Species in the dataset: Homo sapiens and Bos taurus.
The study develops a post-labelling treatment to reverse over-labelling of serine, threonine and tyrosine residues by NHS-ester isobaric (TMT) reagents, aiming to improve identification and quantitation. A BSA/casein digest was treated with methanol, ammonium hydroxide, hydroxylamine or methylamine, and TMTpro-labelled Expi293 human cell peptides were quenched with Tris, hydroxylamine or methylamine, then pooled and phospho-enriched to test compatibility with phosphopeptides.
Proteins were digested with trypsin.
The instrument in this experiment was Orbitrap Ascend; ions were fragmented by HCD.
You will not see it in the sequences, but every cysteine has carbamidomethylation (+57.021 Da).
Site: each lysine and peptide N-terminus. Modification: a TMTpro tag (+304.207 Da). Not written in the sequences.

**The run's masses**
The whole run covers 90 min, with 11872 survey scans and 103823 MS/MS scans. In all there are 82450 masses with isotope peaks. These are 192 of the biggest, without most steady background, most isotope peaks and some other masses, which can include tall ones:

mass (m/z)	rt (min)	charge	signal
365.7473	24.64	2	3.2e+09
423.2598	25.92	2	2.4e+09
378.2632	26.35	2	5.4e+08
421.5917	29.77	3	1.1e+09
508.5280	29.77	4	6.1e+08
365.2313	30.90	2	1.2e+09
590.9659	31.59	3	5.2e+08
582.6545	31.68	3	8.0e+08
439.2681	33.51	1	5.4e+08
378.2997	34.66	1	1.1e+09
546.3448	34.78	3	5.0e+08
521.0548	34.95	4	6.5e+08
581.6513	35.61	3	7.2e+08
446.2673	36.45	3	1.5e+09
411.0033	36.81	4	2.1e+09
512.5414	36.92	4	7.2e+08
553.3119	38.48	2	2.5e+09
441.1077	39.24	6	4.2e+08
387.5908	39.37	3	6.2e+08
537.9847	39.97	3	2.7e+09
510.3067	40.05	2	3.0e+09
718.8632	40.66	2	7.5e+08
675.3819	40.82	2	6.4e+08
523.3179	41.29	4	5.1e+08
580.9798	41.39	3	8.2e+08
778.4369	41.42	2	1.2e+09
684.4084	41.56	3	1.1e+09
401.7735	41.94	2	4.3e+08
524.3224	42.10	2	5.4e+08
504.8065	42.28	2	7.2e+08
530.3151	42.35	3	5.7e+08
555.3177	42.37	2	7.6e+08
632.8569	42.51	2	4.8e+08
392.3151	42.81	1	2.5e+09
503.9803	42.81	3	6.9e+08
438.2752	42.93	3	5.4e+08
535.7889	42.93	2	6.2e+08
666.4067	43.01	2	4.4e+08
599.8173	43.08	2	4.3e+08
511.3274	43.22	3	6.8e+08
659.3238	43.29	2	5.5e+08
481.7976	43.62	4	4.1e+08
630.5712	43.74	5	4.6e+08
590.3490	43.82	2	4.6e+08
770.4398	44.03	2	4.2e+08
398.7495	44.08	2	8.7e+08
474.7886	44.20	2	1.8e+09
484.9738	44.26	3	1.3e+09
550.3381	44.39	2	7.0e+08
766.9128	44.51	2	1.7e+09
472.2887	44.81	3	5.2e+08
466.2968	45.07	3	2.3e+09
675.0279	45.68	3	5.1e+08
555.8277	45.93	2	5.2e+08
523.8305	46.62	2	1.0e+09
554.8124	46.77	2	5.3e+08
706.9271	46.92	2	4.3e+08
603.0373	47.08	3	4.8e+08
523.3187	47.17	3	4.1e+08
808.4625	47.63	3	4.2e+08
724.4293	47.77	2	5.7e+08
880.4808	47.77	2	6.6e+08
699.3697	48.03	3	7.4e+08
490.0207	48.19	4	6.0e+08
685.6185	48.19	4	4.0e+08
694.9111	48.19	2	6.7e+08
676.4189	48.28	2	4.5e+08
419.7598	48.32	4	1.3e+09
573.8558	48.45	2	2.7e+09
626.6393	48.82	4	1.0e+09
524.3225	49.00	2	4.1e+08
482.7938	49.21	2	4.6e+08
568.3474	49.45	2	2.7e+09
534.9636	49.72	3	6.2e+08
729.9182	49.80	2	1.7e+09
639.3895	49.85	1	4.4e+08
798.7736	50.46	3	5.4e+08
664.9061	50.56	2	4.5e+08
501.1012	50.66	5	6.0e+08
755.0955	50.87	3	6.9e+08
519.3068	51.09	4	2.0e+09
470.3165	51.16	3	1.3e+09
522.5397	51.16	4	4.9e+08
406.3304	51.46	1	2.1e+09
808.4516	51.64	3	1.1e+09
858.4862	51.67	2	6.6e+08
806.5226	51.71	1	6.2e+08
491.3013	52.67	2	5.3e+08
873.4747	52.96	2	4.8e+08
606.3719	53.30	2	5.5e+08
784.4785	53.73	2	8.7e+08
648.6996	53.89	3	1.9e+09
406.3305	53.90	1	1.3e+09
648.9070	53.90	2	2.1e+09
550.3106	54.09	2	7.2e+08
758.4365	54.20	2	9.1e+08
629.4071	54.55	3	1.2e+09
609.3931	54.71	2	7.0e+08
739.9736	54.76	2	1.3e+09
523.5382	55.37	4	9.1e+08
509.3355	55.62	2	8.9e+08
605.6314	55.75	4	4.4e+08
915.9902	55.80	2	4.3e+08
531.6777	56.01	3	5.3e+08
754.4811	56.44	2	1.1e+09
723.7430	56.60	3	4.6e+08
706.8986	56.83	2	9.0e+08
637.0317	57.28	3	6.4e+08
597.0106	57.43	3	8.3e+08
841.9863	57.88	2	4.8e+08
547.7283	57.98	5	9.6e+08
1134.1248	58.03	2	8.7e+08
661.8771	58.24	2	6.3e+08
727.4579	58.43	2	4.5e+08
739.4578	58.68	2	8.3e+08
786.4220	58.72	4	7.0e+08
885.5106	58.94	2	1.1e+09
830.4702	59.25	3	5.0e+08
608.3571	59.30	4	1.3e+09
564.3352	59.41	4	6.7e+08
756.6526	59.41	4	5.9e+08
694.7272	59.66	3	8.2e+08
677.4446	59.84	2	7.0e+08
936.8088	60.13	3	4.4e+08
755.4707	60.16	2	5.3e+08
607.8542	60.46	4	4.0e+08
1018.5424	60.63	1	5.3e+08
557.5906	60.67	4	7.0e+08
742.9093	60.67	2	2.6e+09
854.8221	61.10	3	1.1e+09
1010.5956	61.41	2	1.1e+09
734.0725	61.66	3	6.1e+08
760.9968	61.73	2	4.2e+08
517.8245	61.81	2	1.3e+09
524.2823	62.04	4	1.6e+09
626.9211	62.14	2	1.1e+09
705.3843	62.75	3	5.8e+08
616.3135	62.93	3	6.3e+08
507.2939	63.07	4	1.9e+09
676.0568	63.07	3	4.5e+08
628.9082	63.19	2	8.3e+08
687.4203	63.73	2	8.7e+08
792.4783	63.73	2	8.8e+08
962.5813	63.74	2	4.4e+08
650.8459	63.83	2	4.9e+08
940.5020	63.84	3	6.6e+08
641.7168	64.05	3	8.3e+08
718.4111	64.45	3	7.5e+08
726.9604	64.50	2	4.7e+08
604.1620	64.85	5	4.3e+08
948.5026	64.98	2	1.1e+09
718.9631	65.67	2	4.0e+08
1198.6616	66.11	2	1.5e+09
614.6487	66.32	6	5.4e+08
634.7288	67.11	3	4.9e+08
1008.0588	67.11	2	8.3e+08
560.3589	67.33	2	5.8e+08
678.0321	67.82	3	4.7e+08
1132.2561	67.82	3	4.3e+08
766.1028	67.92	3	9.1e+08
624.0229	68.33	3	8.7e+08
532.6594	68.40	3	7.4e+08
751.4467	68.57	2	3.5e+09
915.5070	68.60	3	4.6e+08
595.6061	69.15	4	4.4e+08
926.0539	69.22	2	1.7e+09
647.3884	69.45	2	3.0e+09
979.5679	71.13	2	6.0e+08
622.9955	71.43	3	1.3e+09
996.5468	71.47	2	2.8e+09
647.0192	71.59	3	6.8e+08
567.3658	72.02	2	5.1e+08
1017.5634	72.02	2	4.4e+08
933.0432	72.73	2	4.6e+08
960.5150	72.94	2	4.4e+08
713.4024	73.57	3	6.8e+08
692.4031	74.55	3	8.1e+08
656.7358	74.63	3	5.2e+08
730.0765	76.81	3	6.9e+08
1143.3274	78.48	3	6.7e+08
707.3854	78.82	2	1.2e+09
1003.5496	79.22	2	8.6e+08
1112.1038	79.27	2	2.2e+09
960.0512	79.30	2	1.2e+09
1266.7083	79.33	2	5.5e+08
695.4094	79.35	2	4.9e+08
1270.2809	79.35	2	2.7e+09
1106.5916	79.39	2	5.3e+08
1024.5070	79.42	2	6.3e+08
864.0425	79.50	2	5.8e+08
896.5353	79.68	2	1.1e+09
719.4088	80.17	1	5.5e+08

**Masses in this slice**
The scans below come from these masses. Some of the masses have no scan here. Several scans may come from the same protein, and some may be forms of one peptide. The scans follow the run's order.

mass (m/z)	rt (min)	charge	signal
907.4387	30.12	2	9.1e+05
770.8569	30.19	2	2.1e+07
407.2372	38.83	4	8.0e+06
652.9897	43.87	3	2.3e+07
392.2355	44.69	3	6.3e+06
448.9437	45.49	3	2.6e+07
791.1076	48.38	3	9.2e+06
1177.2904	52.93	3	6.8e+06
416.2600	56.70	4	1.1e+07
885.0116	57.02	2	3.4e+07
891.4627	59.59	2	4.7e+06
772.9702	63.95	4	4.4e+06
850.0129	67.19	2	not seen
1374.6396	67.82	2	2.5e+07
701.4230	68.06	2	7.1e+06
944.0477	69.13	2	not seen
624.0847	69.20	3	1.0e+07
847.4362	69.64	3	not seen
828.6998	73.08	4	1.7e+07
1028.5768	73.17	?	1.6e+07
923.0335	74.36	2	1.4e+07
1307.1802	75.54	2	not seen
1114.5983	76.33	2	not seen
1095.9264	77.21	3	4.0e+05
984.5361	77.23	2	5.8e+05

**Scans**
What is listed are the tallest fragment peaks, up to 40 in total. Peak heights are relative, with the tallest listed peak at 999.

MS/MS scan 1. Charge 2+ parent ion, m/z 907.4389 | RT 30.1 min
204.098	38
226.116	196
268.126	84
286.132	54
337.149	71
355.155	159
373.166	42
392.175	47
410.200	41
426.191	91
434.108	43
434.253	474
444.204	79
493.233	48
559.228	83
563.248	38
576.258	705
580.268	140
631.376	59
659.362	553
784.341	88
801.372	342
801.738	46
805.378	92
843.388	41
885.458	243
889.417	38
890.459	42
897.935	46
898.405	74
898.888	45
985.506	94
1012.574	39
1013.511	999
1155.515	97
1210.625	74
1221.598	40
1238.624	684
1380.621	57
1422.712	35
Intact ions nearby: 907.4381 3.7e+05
Assignment: EPQPEQPQPSTSAN (firm, 99%)
Assigned peaks:
y2 204.098
y4 392.175
y6 576.258
y8 801.372
y11 1155.515
y13 1380.621
b1 434.253
b3 659.362
b5 885.458
b6 1013.511
b8 1238.624
b10 1422.712
y6-17 559.228
y8-17 784.341
b8-17 1221.598
a3 631.376
a8 1210.625
int PQ 226.116
int PSTS 373.166
int PQPS 410.200
int PSTSA 444.204
int PQPEQ 580.268

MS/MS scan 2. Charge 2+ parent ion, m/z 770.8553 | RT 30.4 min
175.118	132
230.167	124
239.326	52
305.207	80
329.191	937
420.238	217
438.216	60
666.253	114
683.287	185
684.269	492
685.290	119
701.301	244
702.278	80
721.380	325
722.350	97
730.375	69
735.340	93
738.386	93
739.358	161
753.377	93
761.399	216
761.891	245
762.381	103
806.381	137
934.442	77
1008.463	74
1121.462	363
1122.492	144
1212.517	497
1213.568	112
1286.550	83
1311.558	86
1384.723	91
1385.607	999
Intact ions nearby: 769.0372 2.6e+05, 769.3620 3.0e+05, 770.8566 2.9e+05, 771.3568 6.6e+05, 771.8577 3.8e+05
Assignment: DGEEAGAYDGPR (firm, 99%)
Assigned peaks:
y1 175.118
y3 329.191
y11 1121.462
b1 420.238
b4 735.340
b5 806.381
b7 934.442
b9 1212.517

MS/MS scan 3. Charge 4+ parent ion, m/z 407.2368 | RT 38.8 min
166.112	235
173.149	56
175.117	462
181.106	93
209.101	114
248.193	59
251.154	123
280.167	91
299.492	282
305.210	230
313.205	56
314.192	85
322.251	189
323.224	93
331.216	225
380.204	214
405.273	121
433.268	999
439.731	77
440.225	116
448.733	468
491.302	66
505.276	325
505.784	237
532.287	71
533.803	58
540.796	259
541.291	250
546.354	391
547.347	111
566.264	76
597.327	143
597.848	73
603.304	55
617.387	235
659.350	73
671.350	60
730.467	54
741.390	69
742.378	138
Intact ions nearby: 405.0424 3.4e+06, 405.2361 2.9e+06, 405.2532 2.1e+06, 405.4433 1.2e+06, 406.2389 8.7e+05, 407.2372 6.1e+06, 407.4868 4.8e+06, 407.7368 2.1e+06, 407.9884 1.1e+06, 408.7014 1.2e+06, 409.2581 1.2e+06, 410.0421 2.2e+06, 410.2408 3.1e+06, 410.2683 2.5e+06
Assignment: QIALHAELDRR (firm, 99%)
Assigned peaks:
y1 175.117
y2 331.216
y2^2+ 166.112
y4^2+ 280.167
y6^2+ 380.204
y7^2+ 448.733
y7^3+ 299.492
y8^2+ 505.276
y9^2+ 540.796
y10^2+ 597.327
b1 433.268
b2 546.354
b3 617.387
b4 730.467
y2-18 313.205
y2-17 314.192
y6-18 741.390
y6-17 742.378
y7-18^2+ 439.731
y7-17^2+ 440.225
y9-17^2+ 532.287
a1 405.273
int HA-28 181.106
int HA 209.101
whole tag 305.210

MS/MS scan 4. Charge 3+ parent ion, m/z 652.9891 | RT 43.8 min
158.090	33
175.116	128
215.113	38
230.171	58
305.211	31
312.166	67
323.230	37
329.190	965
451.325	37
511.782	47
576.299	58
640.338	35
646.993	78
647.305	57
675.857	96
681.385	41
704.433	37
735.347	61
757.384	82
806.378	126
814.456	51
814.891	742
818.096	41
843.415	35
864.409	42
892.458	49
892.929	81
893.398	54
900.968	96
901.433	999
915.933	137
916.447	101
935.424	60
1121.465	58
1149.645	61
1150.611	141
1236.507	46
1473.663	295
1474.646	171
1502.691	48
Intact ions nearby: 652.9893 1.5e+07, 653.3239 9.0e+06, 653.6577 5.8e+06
Relative to scan 2, this peptide measures about 416.25 Da heavier. The peaks in common include that scan's y1, y3 and y11.
Assignment: IFRDGEEAGAYDGPR (firm, 99%)
Assigned peaks:
y1 175.116
y3 329.190
y7 735.347
y8 806.378
y9 935.424
y11 1121.465
y12 1236.507
b6^2+ 511.782
b7^2+ 576.299
b9^2+ 640.338
b10^2+ 675.857
b11^2+ 757.384
b12^2+ 814.891
b13^2+ 843.415
y1-17 158.090
y3-17 312.166
b3-17 704.433
precursor-18^3+ 646.993
whole tag 305.211

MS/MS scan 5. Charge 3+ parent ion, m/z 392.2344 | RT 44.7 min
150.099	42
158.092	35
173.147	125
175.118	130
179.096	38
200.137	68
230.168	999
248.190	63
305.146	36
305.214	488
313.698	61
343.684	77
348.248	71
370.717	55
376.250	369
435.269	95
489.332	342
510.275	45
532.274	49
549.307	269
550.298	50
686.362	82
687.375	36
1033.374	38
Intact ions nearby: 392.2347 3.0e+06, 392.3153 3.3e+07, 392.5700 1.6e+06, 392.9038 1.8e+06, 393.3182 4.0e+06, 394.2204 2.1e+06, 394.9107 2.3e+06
Assignment: AIHNIFR (firm, 99%)
Assigned peaks:
y1 175.118
y3 435.269
y4 549.307
y5 686.362
y5^2+ 343.684
b1 376.250
b2 489.332
b3^2+ 313.698
b4^2+ 370.717
y1-17 158.092
y4-17 532.274
a1 348.248
whole tag 305.214

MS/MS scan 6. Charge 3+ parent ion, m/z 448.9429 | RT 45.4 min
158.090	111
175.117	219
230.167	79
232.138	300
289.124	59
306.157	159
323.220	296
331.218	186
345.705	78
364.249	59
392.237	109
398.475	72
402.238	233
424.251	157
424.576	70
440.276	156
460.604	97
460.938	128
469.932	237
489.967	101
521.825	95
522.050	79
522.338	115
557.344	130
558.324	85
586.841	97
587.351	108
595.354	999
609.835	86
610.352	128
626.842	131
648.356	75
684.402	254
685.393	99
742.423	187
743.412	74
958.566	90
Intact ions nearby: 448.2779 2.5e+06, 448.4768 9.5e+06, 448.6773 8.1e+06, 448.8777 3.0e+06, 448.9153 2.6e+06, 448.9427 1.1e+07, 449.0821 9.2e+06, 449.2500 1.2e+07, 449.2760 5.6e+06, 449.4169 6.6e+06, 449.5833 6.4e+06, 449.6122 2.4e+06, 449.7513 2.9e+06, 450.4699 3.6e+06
Assignment: SIRPLLEGR (tentative, 60%); else anything else (tentative, 40%)
Assigned peaks:
y1 175.117
y2 232.138
y5 587.351
y6 684.402
b1 392.237
b3^2+ 331.218
b7^2+ 557.344
y1-17 158.090
a1 364.249

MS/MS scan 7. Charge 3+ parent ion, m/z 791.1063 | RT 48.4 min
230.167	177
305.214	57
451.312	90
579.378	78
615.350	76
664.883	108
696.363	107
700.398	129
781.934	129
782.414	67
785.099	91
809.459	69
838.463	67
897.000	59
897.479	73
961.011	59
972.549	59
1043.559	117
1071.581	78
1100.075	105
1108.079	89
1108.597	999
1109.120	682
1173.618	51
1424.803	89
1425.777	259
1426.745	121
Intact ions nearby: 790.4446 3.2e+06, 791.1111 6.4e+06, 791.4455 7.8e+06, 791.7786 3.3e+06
Assignment: FEDKTVAYTEQK (firm, 99%)
Assigned peaks:
y1 451.312
y2 579.378
y4 809.459
y5 972.549
y6 1043.559
b3 696.363
b5^2+ 615.350
b6^2+ 664.883
b7^2+ 700.398
b8^2+ 781.934
b10^2+ 897.000
b11^2+ 961.011
precursor-18^3+ 785.099
whole tag 305.214

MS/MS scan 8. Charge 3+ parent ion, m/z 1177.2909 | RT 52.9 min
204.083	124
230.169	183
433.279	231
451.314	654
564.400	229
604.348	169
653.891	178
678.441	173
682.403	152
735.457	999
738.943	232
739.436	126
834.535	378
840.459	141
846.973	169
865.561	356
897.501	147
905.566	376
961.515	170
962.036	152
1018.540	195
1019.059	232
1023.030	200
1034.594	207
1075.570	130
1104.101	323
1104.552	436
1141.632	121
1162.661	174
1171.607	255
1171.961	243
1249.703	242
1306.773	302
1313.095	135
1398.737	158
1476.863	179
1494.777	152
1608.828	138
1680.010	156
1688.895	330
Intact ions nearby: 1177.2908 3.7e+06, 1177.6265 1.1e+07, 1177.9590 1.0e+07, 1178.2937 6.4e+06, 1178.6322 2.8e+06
Assignment: QKPMNVGLSETQNGGMSQEAVGNIK (firm, 99%)
Assigned peaks:
y1 451.314
y2 564.400
y3 678.441
y4 735.457
y5 834.535
y6 905.566
y7 1034.594
y8 1162.661
y9 1249.703
y12 1494.777
y13 1608.828
b1 433.279
b2 865.561
b5^2+ 604.348
b6 1306.773
b6^2+ 653.891
b7^2+ 682.403
b8 1476.863
b8^2+ 738.943
b10^2+ 846.973
b11^2+ 897.501
b12^2+ 961.515
b13^2+ 1018.540
b15^2+ 1075.570
precursor-17^3+ 1171.607

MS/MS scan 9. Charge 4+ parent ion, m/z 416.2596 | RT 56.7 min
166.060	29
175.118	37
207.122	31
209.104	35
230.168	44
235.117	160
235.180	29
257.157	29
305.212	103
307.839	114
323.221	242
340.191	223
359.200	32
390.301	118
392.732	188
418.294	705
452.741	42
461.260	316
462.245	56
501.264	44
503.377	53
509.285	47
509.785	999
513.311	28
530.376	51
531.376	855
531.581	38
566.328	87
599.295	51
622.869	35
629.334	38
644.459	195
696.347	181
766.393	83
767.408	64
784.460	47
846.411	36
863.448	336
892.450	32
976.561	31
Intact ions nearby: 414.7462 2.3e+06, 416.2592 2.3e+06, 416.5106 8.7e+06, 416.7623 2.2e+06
Assignment: unknown

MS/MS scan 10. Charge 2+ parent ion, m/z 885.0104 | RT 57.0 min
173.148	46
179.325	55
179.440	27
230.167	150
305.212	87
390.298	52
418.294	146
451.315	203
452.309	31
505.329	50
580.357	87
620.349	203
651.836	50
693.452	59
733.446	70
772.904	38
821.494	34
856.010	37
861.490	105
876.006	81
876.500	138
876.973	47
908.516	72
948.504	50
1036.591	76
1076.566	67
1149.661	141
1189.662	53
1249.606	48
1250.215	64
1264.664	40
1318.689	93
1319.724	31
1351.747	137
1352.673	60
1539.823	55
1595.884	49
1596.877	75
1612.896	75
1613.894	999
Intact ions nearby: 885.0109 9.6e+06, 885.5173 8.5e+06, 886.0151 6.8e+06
Assignment: ISDIQSQLEK (firm, 99%)
Assigned peaks:
y1 451.315
y2 580.357
y3 693.452
y4 821.494
y5 908.516
y6 1036.591
y7 1149.661
y9 1351.747
b1 418.294
b2 505.329
b3 620.349
b4 733.446
b5 861.490
b6 948.504
b7 1076.566
b8 1189.662
b9 1318.689
a1 390.298
precursor-18^2+ 876.006
precursor-17^2+ 876.500
whole tag 305.212

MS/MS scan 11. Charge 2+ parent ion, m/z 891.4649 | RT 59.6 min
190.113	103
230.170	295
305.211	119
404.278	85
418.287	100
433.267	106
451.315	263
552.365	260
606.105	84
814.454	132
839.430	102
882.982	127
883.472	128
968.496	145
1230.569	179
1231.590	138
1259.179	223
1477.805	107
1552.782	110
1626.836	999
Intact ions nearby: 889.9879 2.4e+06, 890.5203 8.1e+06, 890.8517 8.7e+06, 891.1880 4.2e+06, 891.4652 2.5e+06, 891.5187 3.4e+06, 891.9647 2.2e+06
Assignment: QQMFEFDTK (firm, 99%)
Assigned peaks:
y1 451.315
y2 552.365
y4 814.454
b1 433.267
b4 839.430
b7 1230.569
whole tag 305.211

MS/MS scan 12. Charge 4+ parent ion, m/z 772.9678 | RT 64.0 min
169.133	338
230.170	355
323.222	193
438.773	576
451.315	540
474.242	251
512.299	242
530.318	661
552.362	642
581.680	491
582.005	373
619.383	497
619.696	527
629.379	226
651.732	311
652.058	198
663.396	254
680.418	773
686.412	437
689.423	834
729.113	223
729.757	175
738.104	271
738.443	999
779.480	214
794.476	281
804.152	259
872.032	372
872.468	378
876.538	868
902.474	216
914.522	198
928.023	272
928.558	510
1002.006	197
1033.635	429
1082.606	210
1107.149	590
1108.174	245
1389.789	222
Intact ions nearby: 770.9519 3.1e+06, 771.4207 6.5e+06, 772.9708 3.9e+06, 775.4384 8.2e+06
Assignment: TLKKDEDIPLFPVQTK (firm, 99%)
Assigned peaks:
y1 451.315
y2 552.362
y3 680.418
y4 779.480
y5 876.538
y5^2+ 438.773
b7^3+ 581.680
b8^2+ 928.558
b8^3+ 619.383
b9^3+ 651.732
b10^2+ 1033.635
b10^3+ 689.423
b11^2+ 1107.149
b11^3+ 738.443
y3-17 663.396

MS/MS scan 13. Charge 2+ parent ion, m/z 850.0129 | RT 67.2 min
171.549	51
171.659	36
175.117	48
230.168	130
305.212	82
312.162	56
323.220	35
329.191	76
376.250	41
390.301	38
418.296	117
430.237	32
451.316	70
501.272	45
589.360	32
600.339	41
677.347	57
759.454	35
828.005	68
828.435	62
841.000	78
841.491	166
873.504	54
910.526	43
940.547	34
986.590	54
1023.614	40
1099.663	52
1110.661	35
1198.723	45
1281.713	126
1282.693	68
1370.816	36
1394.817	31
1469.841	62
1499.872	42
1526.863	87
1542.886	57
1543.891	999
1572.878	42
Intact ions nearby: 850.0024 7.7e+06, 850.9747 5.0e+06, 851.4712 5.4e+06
Assignment: LGNGINIIVATPGR (good, 90%)
Assigned peaks:
y1 175.117
y3 329.191
y4 430.237
y5 501.272
y6 600.339
y9 940.547
y11 1110.661
y13 1281.713
b1 418.296
b3 589.360
b5 759.454
b6 873.504
b7 986.590
b8 1099.663
b9 1198.723
b11 1370.816
y3-17 312.162
a1 390.301
precursor-18^2+ 841.000
precursor-17^2+ 841.491
whole tag 305.212

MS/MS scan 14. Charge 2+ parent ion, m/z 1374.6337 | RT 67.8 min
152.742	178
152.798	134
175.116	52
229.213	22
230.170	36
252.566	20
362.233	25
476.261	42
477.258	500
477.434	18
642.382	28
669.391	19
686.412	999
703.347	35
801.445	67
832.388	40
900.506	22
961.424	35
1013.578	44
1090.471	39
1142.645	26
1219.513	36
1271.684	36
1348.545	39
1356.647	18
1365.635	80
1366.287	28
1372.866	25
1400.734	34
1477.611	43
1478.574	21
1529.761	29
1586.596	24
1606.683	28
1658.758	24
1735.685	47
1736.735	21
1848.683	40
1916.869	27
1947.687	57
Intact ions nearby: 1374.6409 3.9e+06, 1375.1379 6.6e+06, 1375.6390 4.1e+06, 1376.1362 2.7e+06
Assignment: GDPEEEEEEEEELVDPLTTVR (firm, 99%)
Assigned peaks:
y1 175.116
y6 686.412
y7 801.445
y8 900.506
y9 1013.578
y10 1142.645
y11 1271.684
y12 1400.734
y13 1529.761
y16 1916.869
b1 362.233
b2 477.258
b4 703.347
b5 832.388
b6 961.424
b7 1090.471
b8 1219.513
b9 1348.545
b10 1477.611
b11 1606.683
b12 1735.685
y6-17 669.391
precursor-18^2+ 1365.635

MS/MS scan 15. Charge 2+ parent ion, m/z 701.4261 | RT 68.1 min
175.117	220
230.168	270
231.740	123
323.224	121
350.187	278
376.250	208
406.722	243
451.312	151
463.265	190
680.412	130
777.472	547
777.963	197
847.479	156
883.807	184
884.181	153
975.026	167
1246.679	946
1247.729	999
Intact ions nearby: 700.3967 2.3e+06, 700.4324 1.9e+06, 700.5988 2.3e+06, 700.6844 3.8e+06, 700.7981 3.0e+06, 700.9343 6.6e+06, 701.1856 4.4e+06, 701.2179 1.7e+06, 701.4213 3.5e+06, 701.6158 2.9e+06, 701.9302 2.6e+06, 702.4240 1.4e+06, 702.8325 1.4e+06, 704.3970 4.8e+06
Assignment: not identified

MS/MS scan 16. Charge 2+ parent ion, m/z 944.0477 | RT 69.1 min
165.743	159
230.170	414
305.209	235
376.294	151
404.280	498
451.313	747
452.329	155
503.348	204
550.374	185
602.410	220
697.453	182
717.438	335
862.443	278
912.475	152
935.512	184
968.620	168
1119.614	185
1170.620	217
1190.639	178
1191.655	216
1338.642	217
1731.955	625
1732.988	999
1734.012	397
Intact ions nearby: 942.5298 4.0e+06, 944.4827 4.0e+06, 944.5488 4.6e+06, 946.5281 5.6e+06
Assignment: VVVDSDSLAFVK (firm, 99%)
Assigned peaks:
y1 451.313
y2 550.374
y3 697.453
y6 968.620
b1 404.280
b2 503.348
b3 602.410
b4 717.438
b8 1119.614
b9 1190.639
a1 376.294
whole tag 305.209

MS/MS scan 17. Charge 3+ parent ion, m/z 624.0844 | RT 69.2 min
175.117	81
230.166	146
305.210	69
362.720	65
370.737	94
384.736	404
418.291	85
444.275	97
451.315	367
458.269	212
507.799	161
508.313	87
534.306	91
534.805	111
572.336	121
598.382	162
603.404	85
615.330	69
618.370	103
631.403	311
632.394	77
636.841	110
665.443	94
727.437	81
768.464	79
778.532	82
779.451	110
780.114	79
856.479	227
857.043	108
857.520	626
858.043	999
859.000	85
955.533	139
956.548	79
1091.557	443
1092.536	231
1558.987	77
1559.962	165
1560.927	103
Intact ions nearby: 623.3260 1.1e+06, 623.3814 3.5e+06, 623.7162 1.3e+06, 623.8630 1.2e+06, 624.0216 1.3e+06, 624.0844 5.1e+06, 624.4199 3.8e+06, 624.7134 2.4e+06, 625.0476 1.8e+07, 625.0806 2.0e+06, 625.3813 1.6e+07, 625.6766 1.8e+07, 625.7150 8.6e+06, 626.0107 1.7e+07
Assignment: LKEILTLK (fair, 75%); else LKEILTIK (speculative, 15%)
Assigned peaks for the leading candidate:
y1 451.315
y3 665.443
y4 778.532
b1 418.291
b5^2+ 603.404
whole tag 305.210

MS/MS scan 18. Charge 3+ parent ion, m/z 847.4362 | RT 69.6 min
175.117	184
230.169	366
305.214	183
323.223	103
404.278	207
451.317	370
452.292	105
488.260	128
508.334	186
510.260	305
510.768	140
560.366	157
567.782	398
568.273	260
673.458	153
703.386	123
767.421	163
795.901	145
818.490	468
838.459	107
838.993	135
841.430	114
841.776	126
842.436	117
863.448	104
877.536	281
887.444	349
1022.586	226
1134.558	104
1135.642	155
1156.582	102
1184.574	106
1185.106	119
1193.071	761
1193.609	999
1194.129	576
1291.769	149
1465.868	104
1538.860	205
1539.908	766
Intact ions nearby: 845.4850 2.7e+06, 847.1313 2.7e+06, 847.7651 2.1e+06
Assignment: FSLDTVINPDDRVFEQGGAR (good, 90%)
Assigned peaks:
y1 175.117
y5 488.260
y8 863.448
y10 1134.558
y10^2+ 567.782
y16^2+ 887.444
b1 452.292
b4 767.421
precursor-18^3+ 841.430
precursor-17^3+ 841.776
whole tag 305.214
Likely also present: VGVIGFPNVGK, charge 2, m/z 848.02; its peaks: y1 451.317, b3 560.366, b4 673.458, y7 1022.586, y10 1291.769

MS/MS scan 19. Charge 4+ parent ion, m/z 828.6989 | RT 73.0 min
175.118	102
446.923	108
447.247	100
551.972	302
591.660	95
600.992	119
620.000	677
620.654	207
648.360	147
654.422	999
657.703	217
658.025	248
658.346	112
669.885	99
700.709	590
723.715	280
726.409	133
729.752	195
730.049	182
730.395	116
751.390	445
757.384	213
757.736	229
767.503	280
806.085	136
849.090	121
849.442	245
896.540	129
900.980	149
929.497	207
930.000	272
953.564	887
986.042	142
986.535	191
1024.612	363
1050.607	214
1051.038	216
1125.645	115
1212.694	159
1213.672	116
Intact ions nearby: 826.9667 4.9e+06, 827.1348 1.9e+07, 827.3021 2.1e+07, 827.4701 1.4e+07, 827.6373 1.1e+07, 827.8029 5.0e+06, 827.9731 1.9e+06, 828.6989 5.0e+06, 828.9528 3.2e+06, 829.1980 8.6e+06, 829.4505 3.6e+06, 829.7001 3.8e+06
Assignment: KTFSHELSDFGLESTAGEIPVVAIR (firm, 99%)
Assigned peaks:
y1 175.118
y6 654.422
y7 767.503
y8 896.540
y9 953.564
y10 1024.612
y11 1125.645
y12 1212.694
b6^2+ 669.885
b6^3+ 446.923
b9^3+ 551.972
b10^2+ 900.980
b10^3+ 600.992
b11^2+ 929.497
b11^3+ 620.000
b12^2+ 986.042
b12^3+ 657.703
b13^3+ 700.709
b17^3+ 806.085
b18^3+ 849.090
b11^2+ 13C 930.000
b12^2+ 13C 986.535

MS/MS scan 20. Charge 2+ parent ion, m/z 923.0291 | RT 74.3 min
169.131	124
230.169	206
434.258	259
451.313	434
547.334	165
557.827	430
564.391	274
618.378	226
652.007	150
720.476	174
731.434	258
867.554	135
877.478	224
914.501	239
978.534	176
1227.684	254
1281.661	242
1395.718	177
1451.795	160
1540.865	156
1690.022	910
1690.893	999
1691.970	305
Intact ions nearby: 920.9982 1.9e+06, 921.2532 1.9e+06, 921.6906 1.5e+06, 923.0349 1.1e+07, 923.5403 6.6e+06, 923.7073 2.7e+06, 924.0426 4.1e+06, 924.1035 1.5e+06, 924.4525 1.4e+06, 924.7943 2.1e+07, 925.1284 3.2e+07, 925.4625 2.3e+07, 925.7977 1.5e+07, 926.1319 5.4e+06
Assignment: ELAMQTFGVLK (firm, 99%)
Assigned peaks:
y1 451.313
y5 867.554
b1 434.258
b2 547.334
b3 618.378
b5 877.478
b6 978.534
b9 1281.661

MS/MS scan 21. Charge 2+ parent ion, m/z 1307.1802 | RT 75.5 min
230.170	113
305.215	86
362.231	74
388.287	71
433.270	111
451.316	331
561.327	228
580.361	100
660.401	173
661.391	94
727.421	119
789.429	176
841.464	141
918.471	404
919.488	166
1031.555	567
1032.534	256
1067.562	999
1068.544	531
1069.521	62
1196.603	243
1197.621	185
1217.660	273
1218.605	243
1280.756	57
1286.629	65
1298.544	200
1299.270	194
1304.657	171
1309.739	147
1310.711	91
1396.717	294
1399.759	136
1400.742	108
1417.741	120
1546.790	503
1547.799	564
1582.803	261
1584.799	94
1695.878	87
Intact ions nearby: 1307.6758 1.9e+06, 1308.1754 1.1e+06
Assignment: GAQVEEIWSLEPENFEK (firm, 99%)
Assigned peaks:
y1 451.316
y2 580.361
y3 727.421
y4 841.464
y6 1067.562
y7 1196.603
y9 1396.717
y10 1582.803
y11 1695.878
b1 362.231
b2 433.270
b3 561.327
b4 660.401
b5 789.429
b6 918.471
b7 1031.555
b8 1217.660
b9 1304.657
b10 1417.741
b11 1546.790
b10-18 1399.759
b10-17 1400.742
b11 13C 1547.799

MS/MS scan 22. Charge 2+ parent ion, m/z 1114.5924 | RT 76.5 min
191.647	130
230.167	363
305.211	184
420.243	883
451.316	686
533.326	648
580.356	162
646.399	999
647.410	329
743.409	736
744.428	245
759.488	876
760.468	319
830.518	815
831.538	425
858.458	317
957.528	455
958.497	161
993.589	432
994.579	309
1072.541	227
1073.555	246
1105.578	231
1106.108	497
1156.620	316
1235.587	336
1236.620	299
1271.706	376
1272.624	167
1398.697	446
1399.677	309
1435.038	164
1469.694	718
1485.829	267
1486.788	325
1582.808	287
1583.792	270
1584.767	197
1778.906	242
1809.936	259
Assignment: DLLIAYYDVDYEK (firm, 99%)
Assigned peaks:
y1 451.316
y2 580.356
y4 858.458
y5 957.528
y6 1072.541
y8 1398.697
y9 1469.694
y10 1582.808
b1 420.243
b2 533.326
b3 646.399
b4 759.488
b5 830.518
b6 993.589
b8 1271.706
precursor-18^2+ 1105.578
precursor-17^2+ 1106.108
whole tag 305.211

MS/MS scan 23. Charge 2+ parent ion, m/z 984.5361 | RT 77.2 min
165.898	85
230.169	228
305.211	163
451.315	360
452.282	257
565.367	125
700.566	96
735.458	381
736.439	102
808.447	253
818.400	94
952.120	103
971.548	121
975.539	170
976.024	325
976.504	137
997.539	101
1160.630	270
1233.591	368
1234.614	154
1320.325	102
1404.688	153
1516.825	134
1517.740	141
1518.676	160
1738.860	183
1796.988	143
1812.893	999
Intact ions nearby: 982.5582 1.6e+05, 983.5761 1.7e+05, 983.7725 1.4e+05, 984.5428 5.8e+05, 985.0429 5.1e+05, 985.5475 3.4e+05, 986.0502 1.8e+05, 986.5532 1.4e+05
Assignment: FLQDYFDGNLK (firm, 99%)
Assigned peaks:
y1 451.315
y4 735.458
y7 1160.630
y10 1516.825
b1 452.282
b2 565.367
b4 808.447
b7 1233.591
b9 1404.688
b10 1517.740
precursor-18^2+ 975.539
precursor-17^2+ 976.024
whole tag 305.211

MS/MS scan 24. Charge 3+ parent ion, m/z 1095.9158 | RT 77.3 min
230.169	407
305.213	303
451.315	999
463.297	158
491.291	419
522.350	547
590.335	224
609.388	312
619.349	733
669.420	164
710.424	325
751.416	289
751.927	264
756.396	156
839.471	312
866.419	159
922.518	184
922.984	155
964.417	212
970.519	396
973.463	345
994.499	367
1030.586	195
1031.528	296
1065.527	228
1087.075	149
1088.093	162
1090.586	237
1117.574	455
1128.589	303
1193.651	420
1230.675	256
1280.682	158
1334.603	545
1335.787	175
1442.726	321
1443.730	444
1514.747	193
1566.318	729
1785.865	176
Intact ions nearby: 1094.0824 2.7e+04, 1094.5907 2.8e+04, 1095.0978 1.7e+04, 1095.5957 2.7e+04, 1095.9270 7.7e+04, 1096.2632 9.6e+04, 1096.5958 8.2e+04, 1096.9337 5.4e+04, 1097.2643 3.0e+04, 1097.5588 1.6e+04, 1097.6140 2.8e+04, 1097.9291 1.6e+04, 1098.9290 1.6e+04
Assignment: WQPGEEPAGSVVQDSRLDTIFFAK (good, 90%)
Assigned peaks:
y1 451.315
y2 522.350
y3 669.420
y13^2+ 922.518
b1 491.291
b2 619.349
b6 1031.528
b11 1442.726
b4-17 756.396
a1 463.297
whole tag 305.213
b11 13C 1443.730

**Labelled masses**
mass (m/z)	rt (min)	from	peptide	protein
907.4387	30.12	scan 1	EPQPEQPQPSTSAN	DDX24
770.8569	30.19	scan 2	DGEEAGAYDGPR	PDIA3
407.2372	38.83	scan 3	QIALHAELDRR	APPL1
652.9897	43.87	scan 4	IFRDGEEAGAYDGPR	PDIA3
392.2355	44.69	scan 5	AIHNIFR	APPL1 (or a close relative)
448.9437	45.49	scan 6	SIRPLLEGR (uncertain)	DDX18, if the peptide is right
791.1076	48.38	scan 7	FEDKTVAYTEQK	PDIA3
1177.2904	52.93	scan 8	QKPMNVGLSETQNGGMSQEAVGNIK	DDX18
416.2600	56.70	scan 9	no label	-
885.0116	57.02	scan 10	ISDIQSQLEK	DDX18
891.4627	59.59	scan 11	QQMFEFDTK	UCHL5
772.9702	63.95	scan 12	TLKKDEDIPLFPVQTK	DDX24
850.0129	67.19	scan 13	LGNGINIIVATPGR	DDX18
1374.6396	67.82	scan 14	GDPEEEEEEEEELVDPLTTVR	UQCRH (or a close relative)
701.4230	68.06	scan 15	no label	-
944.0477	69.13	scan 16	VVVDSDSLAFVK	ISCA2
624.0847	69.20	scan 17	LKEILTLK (I or L uncertain)	APPL1 (or a close relative)
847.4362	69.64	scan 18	FSLDTVINPDDRVFEQGGAR	ISCA2
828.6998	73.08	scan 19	KTFSHELSDFGLESTAGEIPVVAIR	PDIA3
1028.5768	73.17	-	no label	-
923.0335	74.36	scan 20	ELAMQTFGVLK	DDX18
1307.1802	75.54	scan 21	GAQVEEIWSLEPENFEK	UCHL5
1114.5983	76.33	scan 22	DLLIAYYDVDYEK	PDIA3
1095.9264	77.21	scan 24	WQPGEEPAGSVVQDSRLDTIFFAK	UCHL5
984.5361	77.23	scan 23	FLQDYFDGNLK	PDIA3

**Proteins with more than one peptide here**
- Scans 1 and 12: 2 peptides of ATP-dependent RNA helicase DDX24 (DDX24, Q9GZR7). These scans cover residues 705-720 and 846-859 of its 859 residues.
- Scans 2, 4, 7, 19, 22 and 23: 6 peptides of Protein disulfide-isomerase A3 (PDIA3, P30101). These scans cover residues 105-119, 215-226, 259-271, 305-329 and 352-362 of its 505 residues.
- Scans 3, 5 and 17: 3 peptides of DCC-interacting protein 13-alpha (APPL1, Q9UKG1). These scans cover residues 123-130, 533-539 and 624-634 of its 709 residues. 2 of the peptides could also come from a close relative.
- Scans 8, 10, 13 and 20: 4 peptides of ATP-dependent RNA helicase DDX18 (DDX18, Q9NVP1). These scans cover residues 58-82, 262-272, 298-311 and 558-567 of its 670 residues. Scan 6 may belong here too.
- Scans 11, 21 and 24: 3 peptides of Ubiquitin carboxyl-terminal hydrolase isozyme L5 (UCHL5, Q9Y5K5). These scans cover residues 29-45, 58-81 and 146-154 of its 329 residues.
- Scans 16 and 18: 2 peptides of Iron-sulfur cluster assembly 2 homolog, mitochondrial (ISCA2, Q86U28). These scans cover residues 86-117 of its 154 residues.